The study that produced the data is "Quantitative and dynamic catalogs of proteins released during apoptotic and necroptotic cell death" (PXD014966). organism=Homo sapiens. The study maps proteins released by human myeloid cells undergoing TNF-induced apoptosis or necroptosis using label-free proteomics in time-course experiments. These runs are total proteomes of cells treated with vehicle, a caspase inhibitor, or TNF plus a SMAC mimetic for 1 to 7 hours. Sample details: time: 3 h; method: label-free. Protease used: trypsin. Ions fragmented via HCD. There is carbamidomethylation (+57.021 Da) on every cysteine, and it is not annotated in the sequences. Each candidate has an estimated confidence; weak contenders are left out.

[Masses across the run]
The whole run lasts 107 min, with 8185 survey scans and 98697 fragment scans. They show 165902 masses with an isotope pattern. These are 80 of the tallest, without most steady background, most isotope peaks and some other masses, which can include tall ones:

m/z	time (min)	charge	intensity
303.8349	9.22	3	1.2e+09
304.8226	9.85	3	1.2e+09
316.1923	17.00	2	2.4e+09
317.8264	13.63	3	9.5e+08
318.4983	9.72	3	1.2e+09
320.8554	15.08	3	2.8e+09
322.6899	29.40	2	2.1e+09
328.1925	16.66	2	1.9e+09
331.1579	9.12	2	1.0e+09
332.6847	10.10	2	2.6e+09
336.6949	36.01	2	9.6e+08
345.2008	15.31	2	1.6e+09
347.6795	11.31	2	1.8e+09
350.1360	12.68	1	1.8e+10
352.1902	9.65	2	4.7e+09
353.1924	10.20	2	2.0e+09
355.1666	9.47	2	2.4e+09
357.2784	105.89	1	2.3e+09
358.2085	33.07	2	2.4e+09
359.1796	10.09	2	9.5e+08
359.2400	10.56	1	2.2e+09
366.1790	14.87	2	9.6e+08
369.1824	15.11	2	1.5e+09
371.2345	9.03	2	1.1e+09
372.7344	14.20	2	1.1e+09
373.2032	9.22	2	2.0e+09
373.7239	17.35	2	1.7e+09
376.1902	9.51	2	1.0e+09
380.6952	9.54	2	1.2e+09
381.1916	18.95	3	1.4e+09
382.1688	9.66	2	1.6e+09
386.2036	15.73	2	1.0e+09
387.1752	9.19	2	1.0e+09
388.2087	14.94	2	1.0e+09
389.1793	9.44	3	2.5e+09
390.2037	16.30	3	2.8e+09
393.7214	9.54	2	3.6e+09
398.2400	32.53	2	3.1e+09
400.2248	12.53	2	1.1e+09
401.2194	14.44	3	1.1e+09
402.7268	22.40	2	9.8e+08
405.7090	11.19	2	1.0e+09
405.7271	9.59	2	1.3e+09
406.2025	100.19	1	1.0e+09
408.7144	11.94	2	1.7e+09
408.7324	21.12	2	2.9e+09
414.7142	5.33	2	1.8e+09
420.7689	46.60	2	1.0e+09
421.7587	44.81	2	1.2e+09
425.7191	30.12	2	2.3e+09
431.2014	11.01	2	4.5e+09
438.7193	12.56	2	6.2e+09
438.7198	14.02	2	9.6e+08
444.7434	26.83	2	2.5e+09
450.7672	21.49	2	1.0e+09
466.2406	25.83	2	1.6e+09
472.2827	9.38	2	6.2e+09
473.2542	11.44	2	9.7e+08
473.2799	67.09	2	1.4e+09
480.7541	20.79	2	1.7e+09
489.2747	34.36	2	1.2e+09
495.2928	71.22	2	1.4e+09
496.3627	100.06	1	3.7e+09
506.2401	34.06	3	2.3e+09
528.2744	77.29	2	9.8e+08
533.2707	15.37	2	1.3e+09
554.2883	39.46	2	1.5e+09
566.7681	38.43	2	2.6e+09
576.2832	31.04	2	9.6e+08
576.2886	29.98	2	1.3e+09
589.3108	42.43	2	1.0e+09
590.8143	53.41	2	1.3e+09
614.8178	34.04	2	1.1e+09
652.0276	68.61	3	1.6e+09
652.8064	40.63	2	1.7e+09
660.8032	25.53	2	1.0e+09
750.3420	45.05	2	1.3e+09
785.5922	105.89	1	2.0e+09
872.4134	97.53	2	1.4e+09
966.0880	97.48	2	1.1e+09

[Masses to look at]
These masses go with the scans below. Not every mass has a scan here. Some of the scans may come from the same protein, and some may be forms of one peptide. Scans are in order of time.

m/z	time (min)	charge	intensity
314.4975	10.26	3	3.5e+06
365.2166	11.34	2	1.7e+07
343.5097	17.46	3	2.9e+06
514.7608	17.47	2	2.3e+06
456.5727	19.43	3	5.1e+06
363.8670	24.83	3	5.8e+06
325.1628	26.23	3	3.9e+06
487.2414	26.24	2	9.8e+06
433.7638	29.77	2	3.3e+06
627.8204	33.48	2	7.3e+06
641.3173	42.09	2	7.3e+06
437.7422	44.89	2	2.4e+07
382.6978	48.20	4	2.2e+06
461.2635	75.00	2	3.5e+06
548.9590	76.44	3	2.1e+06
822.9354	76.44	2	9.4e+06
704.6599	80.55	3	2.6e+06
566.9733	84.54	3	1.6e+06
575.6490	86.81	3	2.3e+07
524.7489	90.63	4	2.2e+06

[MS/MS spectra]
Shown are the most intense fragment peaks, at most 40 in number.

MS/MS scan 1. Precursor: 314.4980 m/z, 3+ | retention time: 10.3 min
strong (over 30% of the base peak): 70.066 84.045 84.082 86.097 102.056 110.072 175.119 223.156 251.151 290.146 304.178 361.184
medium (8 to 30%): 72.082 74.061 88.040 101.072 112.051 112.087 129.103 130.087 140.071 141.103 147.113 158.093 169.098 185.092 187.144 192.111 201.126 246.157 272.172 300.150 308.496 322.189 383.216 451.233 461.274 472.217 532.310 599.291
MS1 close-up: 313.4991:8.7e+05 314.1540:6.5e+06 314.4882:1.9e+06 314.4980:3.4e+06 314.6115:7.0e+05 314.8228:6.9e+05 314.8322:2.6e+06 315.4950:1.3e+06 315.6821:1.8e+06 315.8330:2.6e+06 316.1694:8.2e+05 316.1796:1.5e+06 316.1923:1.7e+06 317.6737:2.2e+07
Top hit: QTLSEHAR
Confidence: near certain, 98%
Next best: none in contention
Source protein: Atypical kinase COQ8A, mitochondrial (COQ8A, Q8NI60)
Identified fragments:
84.045 imm. E-H2O
86.097 imm. L/I
175.119 y(1)
102.056 imm. E
110.072 imm. H
192.111 y(3)++
300.150 y(5)++
383.216 y(3)
246.157 y(2)
74.061 imm. T
599.291 y(5)
112.087 imm. R-NH3
101.072 a(1)
158.093 y(1)-NH3
308.496 precursor-H2O+++

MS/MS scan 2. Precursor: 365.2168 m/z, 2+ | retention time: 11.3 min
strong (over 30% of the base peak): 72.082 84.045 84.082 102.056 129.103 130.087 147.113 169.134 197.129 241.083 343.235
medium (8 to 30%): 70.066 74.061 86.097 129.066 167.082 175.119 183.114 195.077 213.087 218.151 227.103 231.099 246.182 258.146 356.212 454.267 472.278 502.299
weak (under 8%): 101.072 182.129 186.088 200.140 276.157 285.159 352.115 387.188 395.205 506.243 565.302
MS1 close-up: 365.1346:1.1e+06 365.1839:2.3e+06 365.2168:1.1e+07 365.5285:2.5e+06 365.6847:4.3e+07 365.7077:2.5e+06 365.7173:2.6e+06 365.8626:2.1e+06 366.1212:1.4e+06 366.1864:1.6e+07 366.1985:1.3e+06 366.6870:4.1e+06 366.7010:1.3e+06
Top hit: QVGQVAK
Confidence: very likely, 95%
Next best: none in contention
Source protein: NudC domain-containing protein 1 (NUDCD1, Q96RS6)
Identified fragments:
147.113 y(1)
84.045 imm. Q-NH3
130.087 y(1)-NH3
129.103 y(1)-H2O
72.082 imm. V
84.082 imm. K-NH3
218.151 y(2)
356.212 precursor-H2O++
502.299 y(5)
200.140 a(2)
101.072 a(1)
285.159 b(3)
395.205 b(4)-H2O
565.302 b(6)-H2O

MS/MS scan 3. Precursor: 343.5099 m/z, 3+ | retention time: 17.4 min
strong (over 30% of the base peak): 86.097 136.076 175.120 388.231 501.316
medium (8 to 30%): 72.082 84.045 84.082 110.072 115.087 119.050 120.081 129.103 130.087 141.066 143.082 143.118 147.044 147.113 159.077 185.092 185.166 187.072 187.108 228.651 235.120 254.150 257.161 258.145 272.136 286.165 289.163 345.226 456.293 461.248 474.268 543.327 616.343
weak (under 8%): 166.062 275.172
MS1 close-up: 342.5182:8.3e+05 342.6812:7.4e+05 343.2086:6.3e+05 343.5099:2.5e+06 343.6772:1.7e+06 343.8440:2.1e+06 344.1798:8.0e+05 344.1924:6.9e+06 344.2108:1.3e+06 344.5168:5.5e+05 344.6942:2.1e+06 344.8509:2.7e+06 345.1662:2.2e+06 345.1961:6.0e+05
Top hit: YPHQLDQK
Confidence: very likely, 90%
Next best: none in contention
Source protein: Tubulin-specific chaperone E (TBCE, Q15813)
Identified fragments:
86.097 imm. L/I
136.076 imm. Y
84.082 imm. K-NH3
129.103 y(1)-H2O
258.145 y(2)-NH3
147.113 y(1)
84.045 imm. Q-NH3
130.087 y(1)-NH3
110.072 imm. H
257.161 y(2)-H2O
275.172 y(2)

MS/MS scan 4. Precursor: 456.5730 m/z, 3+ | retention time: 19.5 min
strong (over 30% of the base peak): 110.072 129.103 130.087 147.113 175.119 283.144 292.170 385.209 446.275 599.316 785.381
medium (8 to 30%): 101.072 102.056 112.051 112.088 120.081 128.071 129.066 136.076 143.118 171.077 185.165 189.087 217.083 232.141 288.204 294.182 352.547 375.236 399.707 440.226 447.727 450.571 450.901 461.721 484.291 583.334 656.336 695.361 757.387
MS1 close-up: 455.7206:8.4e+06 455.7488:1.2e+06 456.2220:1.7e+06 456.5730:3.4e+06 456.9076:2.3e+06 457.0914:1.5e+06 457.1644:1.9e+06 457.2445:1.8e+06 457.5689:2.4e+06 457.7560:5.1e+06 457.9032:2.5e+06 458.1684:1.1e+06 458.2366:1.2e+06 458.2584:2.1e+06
Top hit: RVEVN[Deamidated]GEHATVR
Confidence: near certain, 99%
Next best: none in contention
Source protein: Tubulin-specific chaperone E (TBCE, Q15813)
Identified fragments:
110.072 imm. H
446.275 y(4)
292.170 y(5)++
175.119 y(1)
785.381 b(7)
599.316 b(5)
375.236 y(3)
102.056 imm. E
583.334 y(5)
450.901 precursor-NH3+++
656.336 b(6)
757.387 a(7)
461.721 b(8)++
112.088 imm. R-NH3
450.571 precursor-H2O+++
484.291 b(4)

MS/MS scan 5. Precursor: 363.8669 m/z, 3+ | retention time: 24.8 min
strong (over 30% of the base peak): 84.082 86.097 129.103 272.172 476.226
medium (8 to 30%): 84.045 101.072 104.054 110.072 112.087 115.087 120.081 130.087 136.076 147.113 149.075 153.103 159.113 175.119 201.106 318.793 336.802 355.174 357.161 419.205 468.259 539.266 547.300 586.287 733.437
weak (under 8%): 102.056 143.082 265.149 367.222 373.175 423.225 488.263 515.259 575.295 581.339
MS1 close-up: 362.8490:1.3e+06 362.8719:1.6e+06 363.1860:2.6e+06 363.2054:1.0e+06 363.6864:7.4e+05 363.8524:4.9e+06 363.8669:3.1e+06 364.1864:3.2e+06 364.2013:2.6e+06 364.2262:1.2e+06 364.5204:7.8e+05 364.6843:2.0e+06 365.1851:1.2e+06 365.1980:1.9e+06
Top hit: PMQPGPHVVK
Confidence: toss-up, 40%
Next best: none in contention
Source protein: Filamin-B (FLNB, O75369), if the peptide is right
Identified fragments:
84.082 imm. K-NH3
129.103 y(1)-H2O
147.113 y(1)
84.045 imm. Q-NH3
130.087 y(1)-NH3
104.054 imm. M
101.072 imm. Q
110.072 imm. H
201.106 a(2)
733.437 y(7)
357.161 b(3)
488.263 y(9)-NH3++
367.222 y(7)++
373.175 b(7)++

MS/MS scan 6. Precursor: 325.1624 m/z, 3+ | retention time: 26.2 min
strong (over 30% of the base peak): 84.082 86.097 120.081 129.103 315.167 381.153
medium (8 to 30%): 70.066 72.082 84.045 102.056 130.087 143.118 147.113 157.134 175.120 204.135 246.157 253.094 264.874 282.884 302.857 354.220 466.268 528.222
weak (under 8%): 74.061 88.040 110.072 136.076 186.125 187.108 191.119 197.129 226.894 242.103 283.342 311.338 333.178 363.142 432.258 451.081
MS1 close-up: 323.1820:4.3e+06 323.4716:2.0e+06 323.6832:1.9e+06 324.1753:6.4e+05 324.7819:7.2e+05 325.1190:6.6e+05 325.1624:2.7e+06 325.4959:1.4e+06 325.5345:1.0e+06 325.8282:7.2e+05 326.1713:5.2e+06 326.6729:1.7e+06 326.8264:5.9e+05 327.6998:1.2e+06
Top hit: DHQFLEGK
Confidence: near certain, 99%
Next best: none in contention
Source protein: NudC domain-containing protein 1 (NUDCD1, Q96RS6)
Identified fragments:
86.097 imm. L/I
120.081 imm. F
129.103 y(1)-H2O
84.082 imm. K-NH3
315.167 y(3)-H2O
381.153 b(3)
147.113 y(1)
253.094 b(2)
130.087 y(1)-NH3
204.135 y(2)
84.045 imm. E-H2O
102.056 imm. E
528.222 b(4)
333.178 y(3)
110.072 imm. H
74.061 y(1)++
88.040 a(1)
363.142 b(3)-H2O
186.125 y(2)-H2O
187.108 y(2)-NH3

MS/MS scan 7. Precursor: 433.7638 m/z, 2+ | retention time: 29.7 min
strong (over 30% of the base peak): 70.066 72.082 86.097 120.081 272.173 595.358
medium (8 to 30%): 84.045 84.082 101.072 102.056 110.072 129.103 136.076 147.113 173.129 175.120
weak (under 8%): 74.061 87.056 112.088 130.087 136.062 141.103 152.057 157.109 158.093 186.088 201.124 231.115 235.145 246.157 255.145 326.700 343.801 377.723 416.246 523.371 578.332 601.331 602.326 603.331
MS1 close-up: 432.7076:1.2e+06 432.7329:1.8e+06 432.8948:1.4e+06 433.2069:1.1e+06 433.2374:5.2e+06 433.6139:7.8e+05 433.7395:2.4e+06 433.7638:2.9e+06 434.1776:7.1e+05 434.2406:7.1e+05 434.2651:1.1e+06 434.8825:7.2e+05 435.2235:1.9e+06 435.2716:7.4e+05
Top hit: no confident match

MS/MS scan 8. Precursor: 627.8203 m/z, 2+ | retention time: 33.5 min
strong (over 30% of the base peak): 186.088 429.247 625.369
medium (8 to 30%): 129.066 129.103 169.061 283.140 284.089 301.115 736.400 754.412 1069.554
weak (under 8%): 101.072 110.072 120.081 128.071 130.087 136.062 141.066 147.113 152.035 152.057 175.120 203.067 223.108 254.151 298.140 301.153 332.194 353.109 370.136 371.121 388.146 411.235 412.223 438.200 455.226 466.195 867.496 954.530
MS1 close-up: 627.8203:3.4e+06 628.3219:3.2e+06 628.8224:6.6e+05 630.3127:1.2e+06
Top hit: GQDSIEPVPGQK
Confidence: near certain, 99%
Next best: none in contention
Source protein: Translation initiation factor eIF2B subunit gamma (EIF2B3, Q9NR50)
Identified fragments:
429.247 y(4)
625.369 y(6)
186.088 b(2)
169.061 b(2)-NH3
754.412 y(7)
736.400 y(7)-H2O
283.140 int. PGQ
1069.554 y(10)
301.115 b(3)
129.103 y(1)-H2O
284.089 b(3)-NH3
954.530 y(9)
867.496 y(8)
147.113 y(1)
370.136 b(4)-H2O
101.072 imm. Q
411.235 y(4)-H2O
388.146 b(4)
332.194 y(3)
254.151 int. VPG
371.121 b(4)-NH3
203.067 int. DS
130.087 y(1)-NH3
412.223 y(4)-NH3

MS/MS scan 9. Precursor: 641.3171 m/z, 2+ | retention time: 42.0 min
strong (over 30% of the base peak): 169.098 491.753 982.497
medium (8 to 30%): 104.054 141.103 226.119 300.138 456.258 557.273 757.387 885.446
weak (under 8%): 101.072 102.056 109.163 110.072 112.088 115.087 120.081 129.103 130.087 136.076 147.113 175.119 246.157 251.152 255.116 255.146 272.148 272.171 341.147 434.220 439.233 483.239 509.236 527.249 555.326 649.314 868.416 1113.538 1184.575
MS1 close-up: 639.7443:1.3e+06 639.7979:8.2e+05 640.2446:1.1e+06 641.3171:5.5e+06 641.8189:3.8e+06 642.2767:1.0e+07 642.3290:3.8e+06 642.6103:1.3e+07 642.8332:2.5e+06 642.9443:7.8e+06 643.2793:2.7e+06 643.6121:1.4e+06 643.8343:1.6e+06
Top hit: PAMPQDSVPSPR
Confidence: near certain, 99%
Next best: none in contention
Source protein: ATP-citrate synthase (ACLY, P53396)
Identified fragments:
169.098 b(2)
982.497 y(9)
491.753 y(9)++
456.258 y(4)
141.103 a(2)
300.138 b(3)
757.387 y(7)
104.054 imm. M
557.273 y(10)++
885.446 y(8)
226.119 int. PQ
341.147 int. PQD
1113.538 y(10)
175.119 y(1)
483.239 y(9)-NH3++
1184.575 y(11)
555.326 y(5)
101.072 imm. Q
272.171 y(2)
255.146 y(2)-NH3
439.233 y(4)-NH3
868.416 y(8)-NH3
434.220 y(8)-H2O++
527.249 int. PQDSV
112.088 imm. R-NH3

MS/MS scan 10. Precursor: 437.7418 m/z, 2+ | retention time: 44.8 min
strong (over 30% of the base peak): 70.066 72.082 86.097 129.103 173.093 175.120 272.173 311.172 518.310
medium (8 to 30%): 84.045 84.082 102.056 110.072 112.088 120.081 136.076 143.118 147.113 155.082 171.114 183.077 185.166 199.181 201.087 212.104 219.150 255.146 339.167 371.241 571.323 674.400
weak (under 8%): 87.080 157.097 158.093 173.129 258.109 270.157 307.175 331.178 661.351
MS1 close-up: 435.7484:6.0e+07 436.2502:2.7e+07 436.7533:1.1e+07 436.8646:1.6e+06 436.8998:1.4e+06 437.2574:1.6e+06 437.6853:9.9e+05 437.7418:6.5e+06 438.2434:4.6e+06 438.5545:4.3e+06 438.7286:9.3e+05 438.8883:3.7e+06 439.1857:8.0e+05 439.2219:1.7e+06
Top hit: EAGVFVPR
Confidence: near certain, 99%
Next best: none in contention
Source protein: ATP-citrate synthase (ACLY, P53396)
Identified fragments:
72.082 imm. V
518.310 y(4)
129.103 int. GV-CO
272.173 y(2)
70.066 imm. P
175.120 y(1)
173.093 a(2)
120.081 imm. F
371.241 y(3)
255.146 y(2)-NH3
183.077 b(2)-H2O
102.056 a(1)
674.400 y(6)
339.167 b(4)-H2O
84.045 imm. E-H2O
201.087 b(2)
112.088 imm. R-NH3
258.109 b(3)
157.097 int. GV
158.093 y(1)-NH3

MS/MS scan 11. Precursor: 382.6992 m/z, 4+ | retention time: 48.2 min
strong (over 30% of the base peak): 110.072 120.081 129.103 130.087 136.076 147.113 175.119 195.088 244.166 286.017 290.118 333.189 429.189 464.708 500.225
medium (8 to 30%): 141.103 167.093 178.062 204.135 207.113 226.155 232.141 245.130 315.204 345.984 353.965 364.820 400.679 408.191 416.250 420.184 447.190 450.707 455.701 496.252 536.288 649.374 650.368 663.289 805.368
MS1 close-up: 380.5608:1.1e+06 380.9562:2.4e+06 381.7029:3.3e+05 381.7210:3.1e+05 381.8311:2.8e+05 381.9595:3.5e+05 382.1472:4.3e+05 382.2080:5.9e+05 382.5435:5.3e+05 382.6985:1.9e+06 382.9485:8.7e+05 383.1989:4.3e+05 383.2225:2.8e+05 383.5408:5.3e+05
Top hit: GHSFSFHGAALTAPK
Confidence: near certain, 99%
Next best: none in contention
Source protein: GDH/6PGL endoplasmic bifunctional protein (H6PD, O95479)
Identified fragments:
244.166 y(2)
120.081 imm. F
195.088 b(2)
129.103 y(1)-H2O
110.072 imm. H
147.113 y(1)
429.189 b(4)
464.708 b(9)++
500.225 b(10)++
130.087 y(1)-NH3
400.679 b(7)++
416.250 y(4)
315.204 y(3)
167.093 a(2)
420.184 b(8)-H2O++
663.289 b(6)
455.701 b(9)-H2O++
Probably mixed in: KPFYLYTGR/3 at m/z 382.21, with y(1) 175.119, b(2) 226.155, y(2) 232.141, y(3) 333.189, y(4) 496.252, b(4) 536.288, b(5) 649.374

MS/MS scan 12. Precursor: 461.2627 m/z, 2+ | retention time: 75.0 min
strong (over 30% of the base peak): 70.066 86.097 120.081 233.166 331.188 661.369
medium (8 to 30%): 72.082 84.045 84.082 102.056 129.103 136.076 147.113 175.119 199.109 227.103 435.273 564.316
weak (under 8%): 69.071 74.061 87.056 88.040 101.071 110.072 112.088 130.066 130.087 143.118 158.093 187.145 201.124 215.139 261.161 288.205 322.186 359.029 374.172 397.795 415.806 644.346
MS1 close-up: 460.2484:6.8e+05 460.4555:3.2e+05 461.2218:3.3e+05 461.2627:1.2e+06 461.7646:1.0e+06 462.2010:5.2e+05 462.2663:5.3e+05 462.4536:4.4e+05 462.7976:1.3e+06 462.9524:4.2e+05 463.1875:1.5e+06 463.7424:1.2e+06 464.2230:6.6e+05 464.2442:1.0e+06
Top hit: FIPEFIR
Confidence: very likely, 90%
Next best: none in contention
Source protein: Dolichol-phosphate mannosyltransferase subunit 1 (DPM1, O60762)
Identified fragments:
86.097 imm. L/I
120.081 imm. F
233.166 a(2)
70.066 imm. P
661.369 y(5)
331.188 y(5)++
435.273 y(3)
564.316 y(4)
175.119 y(1)
227.103 int. PE
199.109 int. PE-CO
84.045 imm. E-H2O
102.056 imm. E
261.161 b(2)
374.172 int. PEF
288.205 y(2)
644.346 y(5)-NH3
112.088 imm. R-NH3
322.186 y(5)-H2O++
158.093 y(1)-NH3

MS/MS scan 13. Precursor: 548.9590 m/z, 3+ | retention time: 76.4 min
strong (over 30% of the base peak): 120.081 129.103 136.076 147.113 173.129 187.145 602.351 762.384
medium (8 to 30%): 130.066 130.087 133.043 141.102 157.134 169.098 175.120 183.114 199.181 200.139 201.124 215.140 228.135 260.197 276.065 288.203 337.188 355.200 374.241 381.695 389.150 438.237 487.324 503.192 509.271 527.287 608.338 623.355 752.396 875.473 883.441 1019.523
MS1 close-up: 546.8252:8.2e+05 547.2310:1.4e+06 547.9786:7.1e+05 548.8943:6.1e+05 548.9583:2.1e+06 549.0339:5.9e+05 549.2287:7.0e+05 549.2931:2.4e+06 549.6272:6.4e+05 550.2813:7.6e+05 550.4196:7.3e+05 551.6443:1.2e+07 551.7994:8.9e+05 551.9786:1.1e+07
Top hit: APSVATVGSICDLNLK
Confidence: near certain, 99%
Next best: none in contention
Source protein: Filamin-B (FLNB, O75369)
Identified fragments:
762.384 y(6)
129.103 y(1)-H2O
147.113 y(1)
602.351 y(5)
173.129 int. TV-CO
752.396 b(9)-H2O
487.324 y(4)
260.197 y(2)
130.087 y(1)-NH3
133.043 imm. C(cam)
509.271 b(6)-H2O
201.124 int. TV
374.241 y(3)
355.200 b(4)
438.237 y(7)++
276.065 int. CD
503.192 int. CDLN
141.102 a(2)
169.098 b(2)
228.135 a(3)
527.287 b(6)
183.114 int. TV-H2O
381.695 y(6)++
389.150 int. ICD
608.338 b(7)-H2O
1019.523 y(9)
875.473 y(7)
337.188 b(4)-H2O

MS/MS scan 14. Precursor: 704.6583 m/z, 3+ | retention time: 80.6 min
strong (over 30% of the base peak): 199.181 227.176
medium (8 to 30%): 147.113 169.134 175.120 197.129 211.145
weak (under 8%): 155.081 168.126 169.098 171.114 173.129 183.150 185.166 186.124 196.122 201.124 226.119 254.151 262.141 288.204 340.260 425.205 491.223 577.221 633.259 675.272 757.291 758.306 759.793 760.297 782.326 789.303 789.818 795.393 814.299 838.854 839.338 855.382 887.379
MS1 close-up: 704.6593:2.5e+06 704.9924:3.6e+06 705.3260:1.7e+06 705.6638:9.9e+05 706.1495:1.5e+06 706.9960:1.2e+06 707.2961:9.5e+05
Top hit: LILPVGPAGGNQM[Oxidation]LEQYDK with an iron(III) ion in place of three protons (+52.911 Da); the site is not settled
Confidence: toss-up, 40%
Next best: none in contention
Source protein: Protein-L-isoaspartate(D-aspartate) O-methyltransferase (PCMT1, P22061), if the peptide is right
Identified fragments:
199.181 a(2)
227.176 b(2)
169.134 int. PV-CO
147.113 y(1)
197.129 int. PV
211.145 int. LP
183.150 int. LP-CO
254.151 int. PVG
262.141 y(2)
425.205 y(3)
340.260 b(3)
226.119 int. GPA
169.098 int. PA
760.297 y(13)++
155.081 int. GP

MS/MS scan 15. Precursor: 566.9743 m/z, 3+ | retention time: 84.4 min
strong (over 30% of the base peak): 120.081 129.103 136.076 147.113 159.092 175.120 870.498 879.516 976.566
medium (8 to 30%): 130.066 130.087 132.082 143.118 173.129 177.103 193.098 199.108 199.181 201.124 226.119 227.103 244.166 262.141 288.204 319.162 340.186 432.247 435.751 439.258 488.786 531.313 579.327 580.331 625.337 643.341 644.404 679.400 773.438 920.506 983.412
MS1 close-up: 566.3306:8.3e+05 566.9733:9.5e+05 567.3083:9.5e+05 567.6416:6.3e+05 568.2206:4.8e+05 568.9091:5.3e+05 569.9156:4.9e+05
Top hit: KNEGLTWPELVIGDK
Confidence: near certain, 99%
Next best: none in contention
Source protein: NudC domain-containing protein 1 (NUDCD1, Q96RS6)
Identified fragments:
129.103 y(1)-H2O
159.092 imm. W
870.498 y(8)
147.113 y(1)
435.751 y(8)++
226.119 b(2)-NH3
432.247 y(4)
644.404 y(6)
130.087 y(1)-NH3
262.141 y(2)
643.341 b(6)
319.162 y(3)
340.186 int. PEL
531.313 y(5)
773.438 y(7)
625.337 b(6)-H2O
439.258 int. PELV

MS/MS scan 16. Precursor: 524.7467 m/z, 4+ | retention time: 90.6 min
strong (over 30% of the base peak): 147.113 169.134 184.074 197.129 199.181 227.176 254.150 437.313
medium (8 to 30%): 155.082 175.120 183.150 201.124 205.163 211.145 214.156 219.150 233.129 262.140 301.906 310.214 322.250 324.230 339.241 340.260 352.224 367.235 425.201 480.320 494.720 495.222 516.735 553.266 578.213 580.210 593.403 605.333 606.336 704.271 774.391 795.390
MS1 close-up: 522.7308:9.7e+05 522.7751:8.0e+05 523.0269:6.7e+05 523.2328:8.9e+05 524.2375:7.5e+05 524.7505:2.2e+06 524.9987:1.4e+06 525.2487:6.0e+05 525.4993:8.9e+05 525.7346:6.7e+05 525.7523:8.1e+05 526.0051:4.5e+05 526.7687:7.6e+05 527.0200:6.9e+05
Top hit: LILPVGPAGGNQMLEQYDK + an iron(III) ion in place of three protons (+52.911 Da) (site open)
Confidence: toss-up, 40%
Next best: none in contention
Source protein: Protein-L-isoaspartate(D-aspartate) O-methyltransferase (PCMT1, P22061), if the peptide is right
Identified fragments:
199.181 a(2)
227.176 b(2)
147.113 y(1)
254.150 int. PVG
437.313 b(4)
340.260 b(3)
367.235 int. LPVG
262.140 y(2)
593.403 b(6)
324.230 int. ILP
425.201 y(3)
310.214 int. LPV
553.266 y(4)
322.250 b(3)-H2O

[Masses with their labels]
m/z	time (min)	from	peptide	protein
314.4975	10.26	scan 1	QTLSEHAR	COQ8A
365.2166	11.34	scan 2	QVGQVAK	NUDCD1
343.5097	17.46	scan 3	YPHQLDQK	TBCE
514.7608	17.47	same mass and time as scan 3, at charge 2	YPHQLDQK	TBCE
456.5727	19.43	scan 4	RVEVN[Deamidated]GEHATVR	TBCE
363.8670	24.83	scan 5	PMQPGPHVVK (only a guess)	FLNB, if the peptide is right
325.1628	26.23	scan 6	DHQFLEGK	NUDCD1
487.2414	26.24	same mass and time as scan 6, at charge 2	DHQFLEGK	NUDCD1
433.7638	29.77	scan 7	unlabelled	-
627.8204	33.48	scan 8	GQDSIEPVPGQK	EIF2B3
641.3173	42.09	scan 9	PAMPQDSVPSPR	ACLY
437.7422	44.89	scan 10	EAGVFVPR	ACLY
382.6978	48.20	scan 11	GHSFSFHGAALTAPK	H6PD
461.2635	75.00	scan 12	FIPEFIR	DPM1
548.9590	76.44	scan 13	APSVATVGSICDLNLK	FLNB
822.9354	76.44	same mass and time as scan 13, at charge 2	APSVATVGSICDLNLK	FLNB
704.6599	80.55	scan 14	LILPVGPAGGNQM[Oxidation]LEQYDK and an iron(III) ion in place of three protons (+52.911 Da), position not fixed by the fragments (only a guess)	PCMT1, if the peptide is right
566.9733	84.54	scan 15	KNEGLTWPELVIGDK	NUDCD1
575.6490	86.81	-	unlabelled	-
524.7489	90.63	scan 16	LILPVGPAGGNQMLEQYDK + an iron(III) ion in place of three protons (+52.911 Da) (site open) (only a guess)	PCMT1, if the peptide is right

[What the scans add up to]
- Scans 2, 6 and 15: 3 peptides of NudC domain-containing protein 1 (NUDCD1, Q96RS6). These scans cover residues 317-324, 351-365 and 538-544 of its 583 residues.
- Scans 3 and 4: 2 peptides of Tubulin-specific chaperone E (TBCE, Q15813). These scans cover residues 13-24 and 452-459 of its 527 residues.
- Scans 9 and 10: 2 peptides of ATP-citrate synthase (ACLY, P53396). These scans cover residues 472-483 and 781-788 of its 1101 residues.